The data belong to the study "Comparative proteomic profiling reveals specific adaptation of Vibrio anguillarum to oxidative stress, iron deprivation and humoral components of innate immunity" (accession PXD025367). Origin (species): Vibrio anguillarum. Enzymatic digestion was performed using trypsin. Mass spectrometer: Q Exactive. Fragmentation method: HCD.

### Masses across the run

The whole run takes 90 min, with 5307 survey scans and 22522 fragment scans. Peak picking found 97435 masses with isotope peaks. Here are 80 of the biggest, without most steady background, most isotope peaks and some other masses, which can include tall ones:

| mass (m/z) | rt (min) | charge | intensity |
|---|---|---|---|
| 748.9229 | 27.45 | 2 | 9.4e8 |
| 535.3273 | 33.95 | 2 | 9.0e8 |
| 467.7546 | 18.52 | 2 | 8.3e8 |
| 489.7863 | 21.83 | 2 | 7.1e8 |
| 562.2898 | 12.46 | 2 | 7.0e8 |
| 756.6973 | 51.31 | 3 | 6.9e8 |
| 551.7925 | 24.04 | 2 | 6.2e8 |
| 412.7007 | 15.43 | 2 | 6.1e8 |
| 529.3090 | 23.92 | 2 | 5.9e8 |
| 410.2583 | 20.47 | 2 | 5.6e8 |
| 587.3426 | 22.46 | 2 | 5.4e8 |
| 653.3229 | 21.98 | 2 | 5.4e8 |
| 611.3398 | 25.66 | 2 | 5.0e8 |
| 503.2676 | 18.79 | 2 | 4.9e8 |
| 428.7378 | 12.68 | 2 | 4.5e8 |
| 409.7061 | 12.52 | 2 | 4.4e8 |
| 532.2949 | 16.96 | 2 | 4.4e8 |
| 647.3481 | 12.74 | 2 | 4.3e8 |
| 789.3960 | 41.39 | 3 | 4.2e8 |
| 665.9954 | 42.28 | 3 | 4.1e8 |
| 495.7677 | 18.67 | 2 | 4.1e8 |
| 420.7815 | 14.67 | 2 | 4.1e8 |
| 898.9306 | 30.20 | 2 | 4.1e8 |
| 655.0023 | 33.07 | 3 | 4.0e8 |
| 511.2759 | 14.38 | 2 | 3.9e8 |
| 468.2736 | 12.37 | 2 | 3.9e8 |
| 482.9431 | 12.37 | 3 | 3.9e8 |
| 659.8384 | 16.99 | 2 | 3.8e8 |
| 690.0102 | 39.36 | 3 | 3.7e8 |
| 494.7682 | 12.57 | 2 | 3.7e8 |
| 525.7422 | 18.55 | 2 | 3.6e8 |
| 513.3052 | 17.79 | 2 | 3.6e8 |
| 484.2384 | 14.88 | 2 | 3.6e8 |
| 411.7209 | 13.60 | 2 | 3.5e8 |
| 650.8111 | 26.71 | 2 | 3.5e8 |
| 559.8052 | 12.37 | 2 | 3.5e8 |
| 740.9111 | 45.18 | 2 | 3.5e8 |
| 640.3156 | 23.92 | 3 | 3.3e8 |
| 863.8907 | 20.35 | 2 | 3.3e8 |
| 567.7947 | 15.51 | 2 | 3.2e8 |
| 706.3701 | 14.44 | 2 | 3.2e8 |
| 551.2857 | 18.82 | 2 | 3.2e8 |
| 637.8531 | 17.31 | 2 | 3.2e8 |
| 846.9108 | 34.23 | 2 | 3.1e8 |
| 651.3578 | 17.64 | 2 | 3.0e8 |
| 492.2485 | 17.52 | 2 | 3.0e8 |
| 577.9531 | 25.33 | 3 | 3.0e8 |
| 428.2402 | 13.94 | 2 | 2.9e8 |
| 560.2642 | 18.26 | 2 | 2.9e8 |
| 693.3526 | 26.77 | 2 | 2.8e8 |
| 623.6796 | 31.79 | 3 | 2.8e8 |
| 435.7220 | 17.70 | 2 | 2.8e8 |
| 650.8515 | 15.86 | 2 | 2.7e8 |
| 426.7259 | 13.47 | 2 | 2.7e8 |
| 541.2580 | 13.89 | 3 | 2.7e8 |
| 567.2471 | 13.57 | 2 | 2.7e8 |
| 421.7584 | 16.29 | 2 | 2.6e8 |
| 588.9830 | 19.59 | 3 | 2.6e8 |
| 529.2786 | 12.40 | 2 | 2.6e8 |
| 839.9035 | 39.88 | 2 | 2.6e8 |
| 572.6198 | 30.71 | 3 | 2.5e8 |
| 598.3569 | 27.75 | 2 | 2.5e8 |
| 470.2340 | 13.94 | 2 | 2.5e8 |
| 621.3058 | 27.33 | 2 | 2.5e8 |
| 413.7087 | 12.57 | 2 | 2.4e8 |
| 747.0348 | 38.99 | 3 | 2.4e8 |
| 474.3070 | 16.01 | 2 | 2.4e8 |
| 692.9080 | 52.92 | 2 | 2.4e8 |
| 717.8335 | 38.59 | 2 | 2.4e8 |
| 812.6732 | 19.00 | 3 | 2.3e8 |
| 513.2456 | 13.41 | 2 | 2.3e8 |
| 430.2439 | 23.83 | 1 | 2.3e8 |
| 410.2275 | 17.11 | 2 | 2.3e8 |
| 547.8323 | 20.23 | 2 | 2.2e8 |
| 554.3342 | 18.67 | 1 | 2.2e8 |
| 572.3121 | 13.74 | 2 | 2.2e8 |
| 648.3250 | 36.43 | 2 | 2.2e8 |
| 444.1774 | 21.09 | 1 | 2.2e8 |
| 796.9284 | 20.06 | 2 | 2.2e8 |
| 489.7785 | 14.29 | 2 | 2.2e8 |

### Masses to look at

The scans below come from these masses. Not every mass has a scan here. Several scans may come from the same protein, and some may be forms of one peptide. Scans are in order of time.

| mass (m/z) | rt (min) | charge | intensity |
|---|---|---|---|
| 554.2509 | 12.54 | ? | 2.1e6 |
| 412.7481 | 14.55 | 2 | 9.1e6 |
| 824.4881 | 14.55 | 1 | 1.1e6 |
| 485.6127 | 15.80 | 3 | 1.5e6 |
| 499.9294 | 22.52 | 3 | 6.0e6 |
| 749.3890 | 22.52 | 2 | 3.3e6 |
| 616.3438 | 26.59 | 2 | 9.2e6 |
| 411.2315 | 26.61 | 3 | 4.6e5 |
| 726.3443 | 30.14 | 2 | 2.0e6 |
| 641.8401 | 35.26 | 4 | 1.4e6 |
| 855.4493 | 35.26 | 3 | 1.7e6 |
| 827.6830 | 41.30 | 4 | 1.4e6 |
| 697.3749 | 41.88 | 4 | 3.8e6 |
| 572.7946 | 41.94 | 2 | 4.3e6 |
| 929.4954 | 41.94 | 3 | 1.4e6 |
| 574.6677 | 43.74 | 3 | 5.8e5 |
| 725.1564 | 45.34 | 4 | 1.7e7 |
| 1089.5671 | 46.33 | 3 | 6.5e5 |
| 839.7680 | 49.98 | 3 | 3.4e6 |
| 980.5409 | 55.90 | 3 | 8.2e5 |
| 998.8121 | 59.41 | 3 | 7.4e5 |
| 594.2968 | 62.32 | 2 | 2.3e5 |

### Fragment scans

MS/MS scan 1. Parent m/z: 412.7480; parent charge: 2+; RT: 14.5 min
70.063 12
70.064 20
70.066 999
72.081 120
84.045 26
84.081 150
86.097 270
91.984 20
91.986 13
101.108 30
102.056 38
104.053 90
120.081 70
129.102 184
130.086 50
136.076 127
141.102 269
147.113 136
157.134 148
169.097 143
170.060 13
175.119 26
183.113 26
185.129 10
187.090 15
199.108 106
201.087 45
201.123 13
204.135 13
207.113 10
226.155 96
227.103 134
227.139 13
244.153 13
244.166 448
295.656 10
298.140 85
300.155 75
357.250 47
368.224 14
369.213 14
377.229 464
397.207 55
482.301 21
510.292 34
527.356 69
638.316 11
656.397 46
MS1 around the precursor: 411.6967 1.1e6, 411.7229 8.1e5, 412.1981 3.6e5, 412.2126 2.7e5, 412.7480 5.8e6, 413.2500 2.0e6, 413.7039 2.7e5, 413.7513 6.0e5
Call: APEAVLPK
Chance of being right: 99%
Source protein: Ribonuclease E (rne, A0AAW4AYI7)
Interpreted peaks: 70.066 = P immonium | 72.081 = V immonium | 84.045 = E-H2O immonium | 84.081 = K-NH3 immonium | 86.097 = L/I immonium | 101.108 = K immonium | 102.056 = E immonium | 129.102 = y1-H2O | 130.086 = y1-NH3 | 141.102 = a2 | 147.113 = y1 | 169.097 = b2 | 199.108 = internal PE-CO | 201.087 = internal EA | 226.155 = y2-H2O | 227.103 = internal PE | 227.139 = y2-NH3 | 244.166 = y2 | 298.140 = b3 | 300.155 = internal EAV | 357.250 = y3 | 368.224 = y7-H2O++ | 377.229 = y7++ | 397.207 = internal PEAV | 510.292 = internal PEAVL | 527.356 = y5 | 656.397 = y6

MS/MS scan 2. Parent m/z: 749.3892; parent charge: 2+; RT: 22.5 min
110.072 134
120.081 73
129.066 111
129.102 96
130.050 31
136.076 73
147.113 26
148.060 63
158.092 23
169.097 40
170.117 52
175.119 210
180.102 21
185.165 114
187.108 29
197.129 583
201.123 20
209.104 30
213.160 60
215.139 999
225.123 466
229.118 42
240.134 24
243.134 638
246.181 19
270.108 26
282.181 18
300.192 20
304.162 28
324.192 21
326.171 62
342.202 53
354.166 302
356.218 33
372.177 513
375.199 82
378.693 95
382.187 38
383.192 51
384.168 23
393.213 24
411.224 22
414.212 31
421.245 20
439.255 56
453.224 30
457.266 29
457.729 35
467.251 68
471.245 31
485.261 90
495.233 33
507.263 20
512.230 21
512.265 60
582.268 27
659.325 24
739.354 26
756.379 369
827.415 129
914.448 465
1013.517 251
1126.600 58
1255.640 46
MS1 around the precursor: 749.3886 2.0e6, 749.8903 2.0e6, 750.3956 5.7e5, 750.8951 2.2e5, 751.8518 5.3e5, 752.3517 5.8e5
Call: EIEIVSAPFHAER
Chance of being right: 99%
Source protein: Ribonuclease E (rne, A0AAW4AYI7)
Interpreted peaks: 110.072 = H immonium | 120.081 = F immonium | 158.092 = y1-NH3 | 169.097 = internal AP | 175.119 = y1 | 185.165 = internal IV-CO | 187.108 = internal VS | 209.104 = internal HA | 213.160 = internal IV | 215.139 = a2 | 225.123 = b2-H2O | 243.134 = b2 | 282.181 = internal IVS-H2O | 300.192 = internal IVS | 304.162 = y2 | 324.192 = internal EIV-H2O | 342.202 = internal EIV | 354.166 = b3-H2O | 356.218 = internal IEI | 372.177 = b3 | 375.199 = y3 | 378.693 = y6++ | 382.187 = internal PFH | 414.212 = y7++ | 453.224 = internal APFH | 457.266 = a4 | 457.729 = y8++ | 467.251 = b4-H2O | 485.261 = b4 | 495.233 = y4-NH3 | 507.263 = y9++ | 582.268 = internal PFHAE | 659.325 = y5 | 739.354 = y6-NH3 | 756.379 = y6 | 827.415 = y7 | 914.448 = y8 | 1013.517 = y9 | 1126.600 = y10 | 1255.640 = y11

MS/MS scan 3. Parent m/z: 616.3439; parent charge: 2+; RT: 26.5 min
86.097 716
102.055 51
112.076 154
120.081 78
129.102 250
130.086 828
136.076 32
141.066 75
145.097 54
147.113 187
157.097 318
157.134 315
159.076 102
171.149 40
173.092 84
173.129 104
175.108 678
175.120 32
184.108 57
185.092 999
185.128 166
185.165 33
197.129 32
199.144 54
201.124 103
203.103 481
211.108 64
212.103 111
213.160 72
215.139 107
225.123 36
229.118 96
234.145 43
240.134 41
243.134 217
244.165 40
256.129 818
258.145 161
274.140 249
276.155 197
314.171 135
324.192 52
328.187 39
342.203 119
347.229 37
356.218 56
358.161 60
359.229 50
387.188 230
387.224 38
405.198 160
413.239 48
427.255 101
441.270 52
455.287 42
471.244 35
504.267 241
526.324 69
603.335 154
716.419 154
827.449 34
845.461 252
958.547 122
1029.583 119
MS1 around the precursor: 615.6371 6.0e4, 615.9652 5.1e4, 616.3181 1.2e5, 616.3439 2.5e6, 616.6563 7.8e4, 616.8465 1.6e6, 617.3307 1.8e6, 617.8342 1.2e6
Call: TTAIELVVEEK
Chance of being right: 99%
Source protein: Ribonuclease E (rne, A0AAW4AYI7)
Interpreted peaks: 86.097 = L/I immonium | 102.055 = E immonium | 129.102 = y1-H2O | 130.086 = y1-NH3 | 145.097 = internal TA-CO | 147.113 = y1 | 157.134 = internal AI-CO | 171.149 = internal VV-CO | 173.092 = internal TA | 175.108 = a2 | 185.092 = b2-H2O | 185.128 = internal AI | 185.165 = internal LV-CO | 199.144 = internal VV | 201.124 = internal VE-CO | 203.103 = b2 | 211.108 = internal VE-H2O | 213.160 = internal LV | 215.139 = internal IE-CO | 225.123 = internal IE-H2O | 229.118 = internal VE | 243.134 = internal IE | 256.129 = b3-H2O | 258.145 = y2-H2O | 274.140 = b3 | 276.155 = y2 | 314.171 = internal AIE | 324.192 = internal ELV-H2O | 328.187 = internal VVE | 342.203 = internal ELV | 356.218 = internal IEL | 358.161 = internal VEE | 359.229 = a4 | 387.188 = y3-H2O | 387.224 = b4 | 405.198 = y3 | 427.255 = internal AIEL | 441.270 = internal ELVV | 455.287 = internal IELV | 504.267 = y4 | 603.335 = y5 | 716.419 = y6 | 827.449 = y7-H2O | 845.461 = y7 | 958.547 = y8 | 1029.583 = y9

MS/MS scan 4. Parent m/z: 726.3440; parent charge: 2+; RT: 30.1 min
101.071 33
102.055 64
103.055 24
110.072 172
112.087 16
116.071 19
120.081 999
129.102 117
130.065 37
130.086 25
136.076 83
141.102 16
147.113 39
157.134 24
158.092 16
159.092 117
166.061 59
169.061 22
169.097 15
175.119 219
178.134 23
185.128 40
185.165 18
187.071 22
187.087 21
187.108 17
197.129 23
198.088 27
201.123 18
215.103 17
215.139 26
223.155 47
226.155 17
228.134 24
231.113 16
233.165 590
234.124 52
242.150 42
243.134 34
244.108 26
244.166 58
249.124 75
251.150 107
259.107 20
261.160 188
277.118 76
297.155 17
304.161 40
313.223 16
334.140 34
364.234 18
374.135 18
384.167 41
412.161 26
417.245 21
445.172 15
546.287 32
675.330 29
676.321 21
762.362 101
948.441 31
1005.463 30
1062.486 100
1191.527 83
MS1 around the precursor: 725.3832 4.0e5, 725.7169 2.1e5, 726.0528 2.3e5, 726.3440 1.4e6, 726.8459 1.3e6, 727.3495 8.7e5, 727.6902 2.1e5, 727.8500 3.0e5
Call: LFEGGWSEEIER
Chance of being right: 99%
Source protein: ADP-ribose pyrophosphatase (nudF, A0ABD4QSU0)
Interpreted peaks: 102.055 = E immonium | 112.087 = R-NH3 immonium | 120.081 = F immonium | 158.092 = y1-NH3 | 159.092 = W immonium | 169.061 = internal EG-H2O | 175.119 = y1 | 187.071 = internal EG | 215.139 = internal EI-CO | 233.165 = a2 | 243.134 = internal EI | 244.108 = internal GW | 249.124 = internal FE-CO | 259.107 = internal FE-H2O | 261.160 = b2 | 277.118 = internal FE | 304.161 = y2 | 334.140 = internal FEG | 417.245 = y3 | 546.287 = y4 | 675.330 = y5 | 762.362 = y6 | 948.441 = y7 | 1005.463 = y8 | 1062.486 = y9 | 1191.527 = y10

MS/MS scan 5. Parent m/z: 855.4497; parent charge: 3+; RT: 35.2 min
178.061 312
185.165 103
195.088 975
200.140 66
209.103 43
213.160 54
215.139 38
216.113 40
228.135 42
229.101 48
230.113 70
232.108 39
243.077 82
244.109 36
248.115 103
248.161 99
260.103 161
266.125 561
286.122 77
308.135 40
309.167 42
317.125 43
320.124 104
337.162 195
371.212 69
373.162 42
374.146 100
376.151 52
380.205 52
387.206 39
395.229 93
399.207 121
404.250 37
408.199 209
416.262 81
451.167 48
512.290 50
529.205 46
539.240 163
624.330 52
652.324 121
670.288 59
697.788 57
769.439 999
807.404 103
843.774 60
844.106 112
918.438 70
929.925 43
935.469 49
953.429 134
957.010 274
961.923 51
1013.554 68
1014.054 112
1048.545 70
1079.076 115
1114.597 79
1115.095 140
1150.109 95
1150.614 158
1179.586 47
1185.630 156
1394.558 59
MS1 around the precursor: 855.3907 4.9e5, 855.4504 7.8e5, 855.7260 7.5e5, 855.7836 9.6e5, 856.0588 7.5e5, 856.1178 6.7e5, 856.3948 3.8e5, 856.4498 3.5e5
Call: GHAAAMLPYDPARDEVVIIEQIR
Chance of being right: 90%
Source protein: ADP-ribose pyrophosphatase (nudF, A0ABD4QSU0)
Interpreted peaks: 185.165 = internal VI-CO | 195.088 = b2 | 209.103 = internal HA | 213.160 = internal VI | 248.115 = b3-H2O | 266.125 = b3 | 309.167 = a4 | 337.162 = b4 | 376.151 = internal PYD | 380.205 = a5 | 387.206 = internal AAML | 408.199 = b5 | 416.262 = y3 | 539.240 = b6 | 624.330 = a7 | 652.324 = b7 | 769.439 = y13++ | 957.010 = y16++ | 1013.554 = y17++ | 1014.054 = y17++ 13C | 1079.076 = y18++ | 1114.597 = y19++ | 1115.095 = y19++ 13C | 1150.109 = y20++ | 1150.614 = y20++ 13C | 1185.630 = y21++

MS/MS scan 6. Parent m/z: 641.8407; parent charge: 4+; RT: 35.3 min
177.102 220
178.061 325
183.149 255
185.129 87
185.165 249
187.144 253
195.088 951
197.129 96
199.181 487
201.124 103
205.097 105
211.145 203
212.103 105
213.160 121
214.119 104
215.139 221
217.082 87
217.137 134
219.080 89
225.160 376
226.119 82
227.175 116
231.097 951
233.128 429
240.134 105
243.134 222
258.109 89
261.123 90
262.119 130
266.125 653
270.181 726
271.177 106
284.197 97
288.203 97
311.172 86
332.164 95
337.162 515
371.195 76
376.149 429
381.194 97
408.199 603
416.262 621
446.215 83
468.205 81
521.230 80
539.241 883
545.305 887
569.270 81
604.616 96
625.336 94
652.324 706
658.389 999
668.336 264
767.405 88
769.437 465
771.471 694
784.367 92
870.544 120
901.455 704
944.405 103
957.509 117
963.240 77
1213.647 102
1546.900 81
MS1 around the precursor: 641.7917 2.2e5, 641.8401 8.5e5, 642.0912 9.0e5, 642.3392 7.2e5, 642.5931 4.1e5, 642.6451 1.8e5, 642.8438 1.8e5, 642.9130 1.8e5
The same neutral mass as scan 5, at another charge and at about the same time. Shared peaks include scan 5's b2, b3, b4, b5, b6, b7, y3 and y13++.
Call: GHAAAMLPYDPARDEVVIIEQIR
Chance of being right: 99%
Source protein: ADP-ribose pyrophosphatase (nudF, A0ABD4QSU0)
Interpreted peaks: 183.149 = internal LP-CO | 185.165 = internal VI-CO | 195.088 = b2 | 199.181 = internal II-CO | 211.145 = internal LP | 213.160 = internal VI | 214.119 = internal AAA | 215.139 = internal IE-CO | 227.175 = internal II | 233.128 = internal PY-CO | 243.134 = internal IE | 258.109 = internal EQ | 261.123 = internal PY | 266.125 = b3 | 271.177 = y2-NH3 | 288.203 = y2 | 337.162 = b4 | 371.195 = internal IEQ | 376.149 = internal PYD | 408.199 = b5 | 416.262 = y3 | 521.230 = b6-H2O | 539.241 = b6 | 545.305 = y4 | 569.270 = internal PARDE | 652.324 = b7 | 658.389 = y5 | 668.336 = internal PARDEV | 769.437 = y13++ | 771.471 = y6 | 870.544 = y7

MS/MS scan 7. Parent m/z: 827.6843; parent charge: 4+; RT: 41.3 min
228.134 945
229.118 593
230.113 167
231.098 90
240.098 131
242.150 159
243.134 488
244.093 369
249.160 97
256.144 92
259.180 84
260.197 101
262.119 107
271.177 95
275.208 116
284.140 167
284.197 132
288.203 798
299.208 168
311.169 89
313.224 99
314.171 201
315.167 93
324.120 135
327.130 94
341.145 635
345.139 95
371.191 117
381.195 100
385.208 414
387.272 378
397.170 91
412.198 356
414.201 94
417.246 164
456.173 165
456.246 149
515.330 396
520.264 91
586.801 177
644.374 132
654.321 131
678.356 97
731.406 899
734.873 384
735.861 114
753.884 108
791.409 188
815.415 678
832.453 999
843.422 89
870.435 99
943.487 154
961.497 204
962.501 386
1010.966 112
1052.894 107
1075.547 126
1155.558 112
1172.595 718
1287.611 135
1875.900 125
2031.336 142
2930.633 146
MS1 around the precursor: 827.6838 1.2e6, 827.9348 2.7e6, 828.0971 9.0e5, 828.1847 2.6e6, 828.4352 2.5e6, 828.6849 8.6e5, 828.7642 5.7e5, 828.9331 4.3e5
Call: VGALEHAHPWQLEIVAGVIDPNETSEQVIR
Chance of being right: 99%
Source protein: ADP-ribose pyrophosphatase (nudF, A0ABD4QSU0)
Interpreted peaks: 228.134 = b3 | 229.118 = internal ID | 231.098 = internal ET | 242.150 = internal QL | 243.134 = internal LE | 244.093 = internal NE | 256.144 = internal PW-CO | 271.177 = y2-NH3 | 284.140 = internal PW | 284.197 = internal IVA | 288.203 = y2 | 314.171 = internal ALE | 327.130 = internal DPN | 341.145 = internal PNE | 345.139 = internal NET | 371.191 = internal QLE | 385.208 = internal GVID | 387.272 = y3 | 412.198 = internal PWQ | 456.173 = internal DPNE | 515.330 = y4 | 586.801 = y10++ | 644.374 = y5 | 654.321 = internal PWQLE | 678.356 = b7 | 731.406 = y6 | 734.873 = b13++ | 791.409 = b14++ | 815.415 = b8 | 832.453 = y7 | 943.487 = y8-H2O | 961.497 = y8 | 1075.547 = y9 | 1155.558 = y10-NH3 | 1172.595 = y10 | 1287.611 = y11

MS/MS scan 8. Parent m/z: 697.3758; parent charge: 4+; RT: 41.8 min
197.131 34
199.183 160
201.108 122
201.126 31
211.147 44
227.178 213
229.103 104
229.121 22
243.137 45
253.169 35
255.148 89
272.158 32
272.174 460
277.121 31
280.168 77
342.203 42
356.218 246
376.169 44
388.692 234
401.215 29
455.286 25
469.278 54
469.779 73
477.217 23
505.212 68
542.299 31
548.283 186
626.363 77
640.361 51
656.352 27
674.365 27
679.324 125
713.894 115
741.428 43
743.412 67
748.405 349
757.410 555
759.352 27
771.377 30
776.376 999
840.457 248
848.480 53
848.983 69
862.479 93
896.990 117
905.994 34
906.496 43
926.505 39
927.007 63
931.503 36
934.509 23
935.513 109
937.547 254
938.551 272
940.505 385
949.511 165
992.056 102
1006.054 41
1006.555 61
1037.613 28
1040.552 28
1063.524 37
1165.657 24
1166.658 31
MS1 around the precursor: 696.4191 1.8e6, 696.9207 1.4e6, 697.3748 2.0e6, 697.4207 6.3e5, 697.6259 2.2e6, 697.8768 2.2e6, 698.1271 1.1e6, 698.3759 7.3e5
Call: LRENLVDSRPVFSPLSSLPMFEPR
Chance of being right: 99%
Source protein: Probable perosamine synthetase (orf40x4, O31009)
Interpreted peaks: 201.108 = y3++ | 253.169 = b2-NH3 | 255.148 = y2-NH3 | 272.174 = y2 | 277.121 = internal FE | 376.169 = internal PMF | 388.692 = y6++ | 401.215 = y3 | 505.212 = internal PMFE | 542.299 = b9++ | 548.283 = y4 | 626.363 = b5 | 640.361 = b11++ | 679.324 = y5 | 713.894 = b12++ | 748.405 = b13-H2O++ | 757.410 = b13++ | 759.352 = y6-NH3 | 776.376 = y6 | 840.457 = b7 | 862.479 = b15++ | 896.990 = b16-H2O++ | 905.994 = b16++ | 906.496 = b16++ 13C | 940.505 = b17-H2O++ | 949.511 = b17++ | 1006.054 = b18++ | 1006.555 = b18++ 13C | 1063.524 = y9
Further peaks fit a co-eluting peptide: ILEVPVGPELLGR (2+), giving 356.218 = b3 | 455.286 = b4 | 741.428 = y7 | 937.547 = y9 | 1165.657 = y11

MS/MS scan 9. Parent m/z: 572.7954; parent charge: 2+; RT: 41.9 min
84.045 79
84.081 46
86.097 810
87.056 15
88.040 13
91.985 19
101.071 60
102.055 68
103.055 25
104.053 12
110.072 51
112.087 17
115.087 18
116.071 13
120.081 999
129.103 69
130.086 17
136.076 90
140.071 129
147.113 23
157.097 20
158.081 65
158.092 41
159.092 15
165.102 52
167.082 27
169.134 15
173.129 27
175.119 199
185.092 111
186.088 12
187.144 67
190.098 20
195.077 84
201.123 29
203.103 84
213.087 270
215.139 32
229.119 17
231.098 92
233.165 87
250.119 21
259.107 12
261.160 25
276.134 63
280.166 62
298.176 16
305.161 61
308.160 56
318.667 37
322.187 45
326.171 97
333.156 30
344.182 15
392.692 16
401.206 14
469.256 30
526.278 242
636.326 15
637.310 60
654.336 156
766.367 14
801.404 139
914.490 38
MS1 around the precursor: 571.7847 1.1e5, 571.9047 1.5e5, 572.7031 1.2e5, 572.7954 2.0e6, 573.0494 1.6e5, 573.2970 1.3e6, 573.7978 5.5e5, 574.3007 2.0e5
Call: ETLFQGFFR
Chance of being right: 99%
Source protein: ADP-ribose pyrophosphatase (nudF, A0ABD4QSU0)
Interpreted peaks: 84.045 = E-H2O immonium | 86.097 = L/I immonium | 101.071 = Q immonium | 102.055 = a1 | 112.087 = R-NH3 immonium | 120.081 = F immonium | 158.092 = y1-NH3 | 175.119 = y1 | 186.088 = internal QG | 187.144 = internal TL-CO | 203.103 = a2 | 213.087 = b2-H2O | 215.139 = internal TL | 231.098 = b2 | 233.165 = internal LF-CO | 261.160 = internal LF | 276.134 = internal FQ | 305.161 = y2-NH3 | 322.187 = y2 | 326.171 = b3-H2O | 333.156 = internal FQG | 344.182 = b3 | 392.692 = y6-NH3++ | 401.206 = y6++ | 469.256 = y3 | 526.278 = y4 | 637.310 = y5-NH3 | 654.336 = y5 | 801.404 = y6 | 914.490 = y7

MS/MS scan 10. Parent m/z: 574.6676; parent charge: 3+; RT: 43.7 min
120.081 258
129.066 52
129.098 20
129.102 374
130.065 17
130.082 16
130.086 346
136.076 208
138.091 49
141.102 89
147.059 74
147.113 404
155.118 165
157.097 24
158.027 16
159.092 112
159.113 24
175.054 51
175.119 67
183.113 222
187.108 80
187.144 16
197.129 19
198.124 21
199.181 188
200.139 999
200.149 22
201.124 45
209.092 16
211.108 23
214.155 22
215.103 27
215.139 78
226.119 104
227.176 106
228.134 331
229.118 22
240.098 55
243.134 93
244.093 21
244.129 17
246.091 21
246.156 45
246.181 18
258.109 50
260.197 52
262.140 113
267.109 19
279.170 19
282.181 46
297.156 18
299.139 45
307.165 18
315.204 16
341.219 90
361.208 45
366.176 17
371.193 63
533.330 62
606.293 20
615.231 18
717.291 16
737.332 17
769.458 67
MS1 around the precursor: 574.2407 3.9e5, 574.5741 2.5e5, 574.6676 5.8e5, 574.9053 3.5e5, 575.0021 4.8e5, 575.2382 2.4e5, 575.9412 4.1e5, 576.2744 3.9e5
Call: NLILEQLEHVATTIK
Chance of being right: 80%
Source protein: Probable perosamine synthetase (orf40x4, O31009), if the peptide is right
Interpreted peaks: 129.102 = y1-H2O | 130.086 = y1-NH3 | 147.113 = y1 | 187.144 = internal TI-CO | 197.129 = internal TI-H2O | 199.181 = internal LI-CO | 200.139 = a2 | 211.108 = b2-NH3 | 215.139 = internal TI | 227.176 = internal LI | 228.134 = b2 | 240.098 = internal EQ-H2O | 243.134 = internal LE | 258.109 = internal EQ | 260.197 = y2 | 267.109 = internal EH | 341.219 = b3 | 366.176 = internal EHV | 371.193 = internal LEQ | 533.330 = y5 | 769.458 = y7

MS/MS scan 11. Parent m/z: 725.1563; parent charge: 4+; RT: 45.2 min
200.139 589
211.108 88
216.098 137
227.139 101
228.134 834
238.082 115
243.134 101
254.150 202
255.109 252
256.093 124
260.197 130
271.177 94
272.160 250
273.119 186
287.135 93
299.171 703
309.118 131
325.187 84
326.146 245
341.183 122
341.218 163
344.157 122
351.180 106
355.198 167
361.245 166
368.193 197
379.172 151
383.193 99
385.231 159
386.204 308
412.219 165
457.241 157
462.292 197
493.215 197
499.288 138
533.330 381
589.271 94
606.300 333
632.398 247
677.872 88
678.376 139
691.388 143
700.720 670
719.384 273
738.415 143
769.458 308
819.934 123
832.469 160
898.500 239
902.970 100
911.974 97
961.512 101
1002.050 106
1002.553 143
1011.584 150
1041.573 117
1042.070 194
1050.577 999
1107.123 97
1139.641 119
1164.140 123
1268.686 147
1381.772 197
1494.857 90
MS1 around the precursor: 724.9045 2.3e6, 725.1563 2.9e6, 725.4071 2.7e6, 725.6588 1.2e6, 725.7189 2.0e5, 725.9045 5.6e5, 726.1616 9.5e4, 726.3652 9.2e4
Call: IGQSAINLPSGHNLILEQLEHVATTIK as its M+1 isotope
Chance of being right: 99%
Source protein: Probable perosamine synthetase (orf40x4, O31009)
Interpreted peaks: 200.139 = internal IN-CO | 216.098 = internal QS | 228.134 = internal IN | 243.134 = internal LE | 254.150 = internal SAI-H2O | 255.109 = internal GQS-H2O | 260.197 = y2 | 271.177 = a3 | 272.160 = internal SAI | 273.119 = internal GQS | 287.135 = internal QSA | 299.171 = b3 | 325.187 = internal NLP | 341.218 = internal INL | 344.157 = internal GQSA | 355.198 = internal LPSG | 361.245 = y3 | 368.193 = b4-H2O | 379.172 = internal PSGH | 385.231 = y7++ | 386.204 = b4 | 412.219 = internal NLPS | 457.241 = b5 | 462.292 = y4 | 493.215 = internal PSGHN | 533.330 = y5 | 606.300 = internal PSGHNL | 632.398 = y6 | 691.388 = y12++ | 700.720 = y19+++ | 738.415 = y20+++ | 769.458 = y7 | 898.500 = y8 | 1002.050 = y18++ | 1002.553 = y18++ 13C | 1011.584 = y9 | 1041.573 = y19-H2O++ | 1042.070 = y19-NH3++ | 1050.577 = y19++ | 1107.123 = y20++ | 1139.641 = y10 | 1164.140 = y21++ | 1268.686 = y11 | 1381.772 = y12 | 1494.857 = y13

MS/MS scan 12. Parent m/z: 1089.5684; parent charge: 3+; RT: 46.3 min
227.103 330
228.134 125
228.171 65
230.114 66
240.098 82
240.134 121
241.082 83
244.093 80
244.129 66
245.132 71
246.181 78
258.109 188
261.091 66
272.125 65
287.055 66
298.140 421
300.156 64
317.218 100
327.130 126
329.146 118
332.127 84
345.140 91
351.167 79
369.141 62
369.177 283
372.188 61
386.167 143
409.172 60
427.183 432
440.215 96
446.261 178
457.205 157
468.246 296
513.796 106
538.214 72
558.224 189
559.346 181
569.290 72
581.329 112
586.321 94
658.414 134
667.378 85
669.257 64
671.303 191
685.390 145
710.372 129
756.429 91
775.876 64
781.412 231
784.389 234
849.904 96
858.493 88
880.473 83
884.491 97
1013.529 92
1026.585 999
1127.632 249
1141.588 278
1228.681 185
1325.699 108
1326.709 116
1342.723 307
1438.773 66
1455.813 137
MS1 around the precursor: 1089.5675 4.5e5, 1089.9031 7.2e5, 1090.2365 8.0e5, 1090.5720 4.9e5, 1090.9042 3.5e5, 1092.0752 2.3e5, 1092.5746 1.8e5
Call: VKDQTIAQEQPEAEMLINTTPAAEVIEAVK
Chance of being right: 99%
Source protein: Ribonuclease E (rne, A0AAW4AYI7)
Interpreted peaks: 227.103 = internal PE | 228.134 = internal IN | 228.171 = b2 | 230.114 = internal QT | 240.098 = internal QE-H2O | 240.134 = internal PAA | 244.093 = internal DQ | 244.129 = internal KD | 245.132 = internal ML | 246.181 = y2 | 258.109 = internal QE | 261.091 = internal EM | 272.125 = internal AAE | 298.140 = internal PEA | 300.156 = internal TTP | 317.218 = y3 | 327.130 = internal DQT-H2O | 329.146 = internal AQE | 332.127 = internal AEM | 345.140 = internal DQT | 369.177 = internal PAAE | 372.188 = internal KDQ | 386.167 = internal QEQ | 427.183 = internal PEAE | 446.261 = y4 | 457.205 = internal AQEQ | 468.246 = internal PAAEV | 513.796 = y10++ | 558.224 = internal PEAEM | 559.346 = y5 | 581.329 = internal PAAEVI | 658.414 = y6 | 667.378 = b6-H2O | 671.303 = internal PEAEML | 685.390 = b6 | 756.429 = b7 | 775.876 = b14-NH3++ | 784.389 = b14++ | 849.904 = b15++ | 858.493 = y8 | 884.491 = b8 | 1013.529 = b9 | 1026.585 = y10 | 1127.632 = y11 | 1141.588 = b10 | 1228.681 = y12 | 1325.699 = y13-NH3 | 1326.709 = y13-NH3 13C | 1342.723 = y13 | 1438.773 = y14-NH3 | 1455.813 = y14

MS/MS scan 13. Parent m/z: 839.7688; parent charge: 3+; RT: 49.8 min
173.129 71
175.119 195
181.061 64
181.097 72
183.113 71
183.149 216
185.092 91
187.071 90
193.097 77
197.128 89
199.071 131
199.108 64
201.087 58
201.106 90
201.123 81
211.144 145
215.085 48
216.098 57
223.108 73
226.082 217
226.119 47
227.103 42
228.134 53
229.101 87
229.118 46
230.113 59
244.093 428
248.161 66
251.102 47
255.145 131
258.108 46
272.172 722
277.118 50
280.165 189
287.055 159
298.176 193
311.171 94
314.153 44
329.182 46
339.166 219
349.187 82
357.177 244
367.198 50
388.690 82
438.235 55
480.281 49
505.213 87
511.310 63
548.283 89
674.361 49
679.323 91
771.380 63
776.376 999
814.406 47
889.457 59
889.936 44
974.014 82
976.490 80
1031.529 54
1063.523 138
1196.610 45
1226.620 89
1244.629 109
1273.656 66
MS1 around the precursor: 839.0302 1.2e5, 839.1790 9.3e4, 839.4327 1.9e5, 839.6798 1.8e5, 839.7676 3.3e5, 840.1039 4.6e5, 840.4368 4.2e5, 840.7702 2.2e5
Compared with scan 8, the neutral mass is about 269.19 Da lighter. Recurring here: that scan's y2, y4, y5, y6, y6++ and y9. Shifted by that mass: that scan's b5 to 357.177 (b3 here).
Call: ENLVDSRPVFSPLSSLPMFEPR
Chance of being right: 99%
Source protein: Probable perosamine synthetase (orf40x4, O31009)
Interpreted peaks: 173.129 = internal LS-CO | 175.119 = y1 | 183.113 = internal LS-H2O | 183.149 = internal PL-CO | 185.092 = internal SP | 197.128 = internal PV | 199.108 = internal EP-CO | 201.106 = internal PM-CO | 201.123 = internal LS | 211.144 = internal PL | 216.098 = a2 | 226.082 = b2-H2O | 227.103 = internal EP | 228.134 = internal NL | 229.101 = internal PM | 244.093 = b2 | 255.145 = y2-NH3 | 272.172 = y2 | 277.118 = internal FE | 280.165 = internal SPL-H2O | 298.176 = internal SPL | 329.182 = a3 | 339.166 = b3-H2O | 357.177 = b3 | 388.690 = y6++ | 438.235 = b4-H2O | 505.213 = internal PMFE | 548.283 = y4 | 679.323 = y5 | 776.376 = y6 | 814.406 = b7 | 889.457 = y7 | 974.014 = y17++ | 976.490 = y8 | 1031.529 = y18++ | 1063.523 = y9 | 1226.620 = b11-H2O | 1244.629 = b11 | 1273.656 = y11

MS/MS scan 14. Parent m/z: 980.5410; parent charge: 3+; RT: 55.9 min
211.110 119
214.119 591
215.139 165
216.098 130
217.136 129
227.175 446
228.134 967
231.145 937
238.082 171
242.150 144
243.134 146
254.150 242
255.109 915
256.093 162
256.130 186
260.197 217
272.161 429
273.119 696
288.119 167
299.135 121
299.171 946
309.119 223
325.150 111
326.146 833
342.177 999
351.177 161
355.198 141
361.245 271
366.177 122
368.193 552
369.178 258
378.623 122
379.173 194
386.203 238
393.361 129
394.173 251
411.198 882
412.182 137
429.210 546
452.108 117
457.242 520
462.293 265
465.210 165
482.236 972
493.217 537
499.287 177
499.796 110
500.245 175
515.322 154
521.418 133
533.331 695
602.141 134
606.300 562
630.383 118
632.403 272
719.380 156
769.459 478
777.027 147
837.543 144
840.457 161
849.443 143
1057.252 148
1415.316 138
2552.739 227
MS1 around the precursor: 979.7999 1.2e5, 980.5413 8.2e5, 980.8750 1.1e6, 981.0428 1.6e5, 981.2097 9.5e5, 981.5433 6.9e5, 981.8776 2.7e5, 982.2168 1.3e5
Call: (+43.01)-IGQSAINLPSGHNLILEQLEHVATTIK
Chance of being right: 40%
Source protein: Probable perosamine synthetase (orf40x4, O31009), if the peptide is right
Interpreted peaks: 214.119 = b2 | 254.150 = internal SAI-H2O | 255.109 = internal GQS-H2O | 260.197 = y2 | 272.161 = internal SAI | 273.119 = internal GQS | 299.171 = internal AIN | 325.150 = b3-NH3 | 342.177 = b3 | 355.198 = internal LPSG | 361.245 = y3 | 366.177 = internal EHV | 379.173 = internal PSGH | 386.203 = internal SAIN | 411.198 = b4-H2O | 412.182 = b4-NH3 | 429.210 = b4 | 462.293 = y4 | 482.236 = b5-H2O | 493.217 = internal PSGHN | 500.245 = b5 | 515.322 = y5-H2O | 533.331 = y5 | 606.300 = internal PSGHNL | 632.403 = y6 | 769.459 = y7 | 840.457 = b8

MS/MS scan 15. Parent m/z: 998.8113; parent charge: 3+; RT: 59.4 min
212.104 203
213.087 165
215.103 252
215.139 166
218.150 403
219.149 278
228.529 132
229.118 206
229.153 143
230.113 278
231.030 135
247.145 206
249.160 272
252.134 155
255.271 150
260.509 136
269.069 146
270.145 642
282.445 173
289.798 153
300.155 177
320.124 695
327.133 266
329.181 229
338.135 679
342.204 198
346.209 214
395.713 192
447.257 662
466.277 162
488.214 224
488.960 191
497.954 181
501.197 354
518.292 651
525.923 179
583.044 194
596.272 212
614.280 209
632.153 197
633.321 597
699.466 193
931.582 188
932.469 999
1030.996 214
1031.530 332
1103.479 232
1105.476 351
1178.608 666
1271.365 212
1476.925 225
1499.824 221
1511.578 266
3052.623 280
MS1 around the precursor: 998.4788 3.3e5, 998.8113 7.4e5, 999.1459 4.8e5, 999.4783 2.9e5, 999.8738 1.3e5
Call: ISSYYPSSGGC(+57.02)SELLDVFVGEIDATQAK as its M+1 isotope
Chance of being right: 90%
Source protein: ADP-ribose pyrophosphatase (nudF, A0ABD4QSU0)
Interpreted peaks: 218.150 = y2 | 270.145 = b3-H2O | 300.155 = internal GEI | 320.124 = internal SSY-H2O | 329.181 = y3-NH3 | 338.135 = internal SSY | 342.204 = internal LLD | 346.209 = y3 | 447.257 = y4 | 501.197 = internal SSYY | 518.292 = y5 | 596.272 = b5-H2O | 614.280 = b5 | 633.321 = y6 | 932.469 = y9 | 1031.530 = y10 | 1178.608 = y11

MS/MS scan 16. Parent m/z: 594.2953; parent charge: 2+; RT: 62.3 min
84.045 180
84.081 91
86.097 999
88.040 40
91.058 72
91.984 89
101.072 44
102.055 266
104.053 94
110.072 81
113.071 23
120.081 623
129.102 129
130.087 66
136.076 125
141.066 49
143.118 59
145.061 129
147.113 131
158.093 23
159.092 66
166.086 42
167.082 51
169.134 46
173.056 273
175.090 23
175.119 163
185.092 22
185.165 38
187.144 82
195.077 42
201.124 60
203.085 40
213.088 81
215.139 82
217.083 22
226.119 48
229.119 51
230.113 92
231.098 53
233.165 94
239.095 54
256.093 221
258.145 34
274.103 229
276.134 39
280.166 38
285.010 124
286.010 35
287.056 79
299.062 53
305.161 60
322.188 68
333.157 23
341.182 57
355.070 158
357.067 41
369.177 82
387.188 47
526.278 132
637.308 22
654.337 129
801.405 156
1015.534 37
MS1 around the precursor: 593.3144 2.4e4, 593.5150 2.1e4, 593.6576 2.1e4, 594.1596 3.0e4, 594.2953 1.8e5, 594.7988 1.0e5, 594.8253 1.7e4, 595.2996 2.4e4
Against scan 9, the neutral mass is about 43.00 Da heavier. Recurring here: scan 9's y1, y2, y4, y5 and y6. Moved by the same mass: that scan's b2 to 274.103, b3 to 387.188.
Call: (+43.01)-ETLFQGFFR
Chance of being right: 90%
Source protein: ADP-ribose pyrophosphatase (nudF, A0ABD4QSU0)
Interpreted peaks: 84.045 = E-H2O immonium | 86.097 = L/I immonium | 101.072 = Q immonium | 102.055 = E immonium | 120.081 = F immonium | 145.061 = a1 | 158.093 = y1-NH3 | 173.056 = b1 | 175.119 = y1 | 187.144 = internal TL-CO | 215.139 = internal TL | 256.093 = b2-H2O | 274.103 = b2 | 276.134 = internal FQ | 305.161 = y2-NH3 | 322.188 = y2 | 333.157 = internal FQG | 369.177 = b3-H2O | 387.188 = b3 | 526.278 = y4 | 637.308 = y5-NH3 | 654.337 = y5 | 801.405 = y6 | 1015.534 = y8

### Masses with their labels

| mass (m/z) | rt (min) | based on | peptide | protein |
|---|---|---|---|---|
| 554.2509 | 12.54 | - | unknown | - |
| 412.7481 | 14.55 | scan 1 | APEAVLPK | rne |
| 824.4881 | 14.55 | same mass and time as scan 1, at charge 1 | APEAVLPK | rne |
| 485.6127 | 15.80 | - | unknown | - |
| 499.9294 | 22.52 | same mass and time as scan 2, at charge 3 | EIEIVSAPFHAER | rne |
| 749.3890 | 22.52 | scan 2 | EIEIVSAPFHAER | rne |
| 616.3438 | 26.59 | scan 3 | TTAIELVVEEK | rne |
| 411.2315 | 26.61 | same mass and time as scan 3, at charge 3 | TTAIELVVEEK | rne |
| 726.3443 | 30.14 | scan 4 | LFEGGWSEEIER | nudF |
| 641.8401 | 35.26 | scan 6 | GHAAAMLPYDPARDEVVIIEQIR | nudF |
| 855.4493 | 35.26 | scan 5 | GHAAAMLPYDPARDEVVIIEQIR | nudF |
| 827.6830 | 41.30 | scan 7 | VGALEHAHPWQLEIVAGVIDPNETSEQVIR | nudF |
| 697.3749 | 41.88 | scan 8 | LRENLVDSRPVFSPLSSLPMFEPR | orf40x4 |
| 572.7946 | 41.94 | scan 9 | ETLFQGFFR | nudF |
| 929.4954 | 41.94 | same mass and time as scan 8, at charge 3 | LRENLVDSRPVFSPLSSLPMFEPR | orf40x4 |
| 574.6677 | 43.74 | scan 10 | NLILEQLEHVATTIK (uncertain) | orf40x4, if the peptide is right |
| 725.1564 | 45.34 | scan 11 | IGQSAINLPSGHNLILEQLEHVATTIK as its M+1 isotope | orf40x4 |
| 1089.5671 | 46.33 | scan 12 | VKDQTIAQEQPEAEMLINTTPAAEVIEAVK | rne |
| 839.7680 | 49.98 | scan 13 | ENLVDSRPVFSPLSSLPMFEPR | orf40x4 |
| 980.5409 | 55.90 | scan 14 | (+43.01)-IGQSAINLPSGHNLILEQLEHVATTIK (only a guess) | orf40x4, if the peptide is right |
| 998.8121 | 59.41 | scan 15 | ISSYYPSSGGC(+57.02)SELLDVFVGEIDATQAK as its M+1 isotope | nudF |
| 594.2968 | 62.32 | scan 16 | (+43.01)-ETLFQGFFR | nudF |

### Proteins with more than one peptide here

- Scans 1, 2, 3 and 12: 4 peptides of Ribonuclease E (rne, A0AAW4AYI7). These scans cover residues 724-753, 937-947, 964-971 and 992-1004 of its 1028 residues.
- Scans 4, 5, 6, 7, 9, 15 and 16: 5 peptides of ADP-ribose pyrophosphatase (nudF, A0ABD4QSU0). These scans cover residues 22-30, 40-51, 57-109 and 126-153 of its 209 residues.
- Scans 8, 11 and 13: 3 peptides of Probable perosamine synthetase (orf40x4, O31009). These scans cover residues 305-328 and 337-363 of its 369 residues. Scans 10 and 14 may belong here too.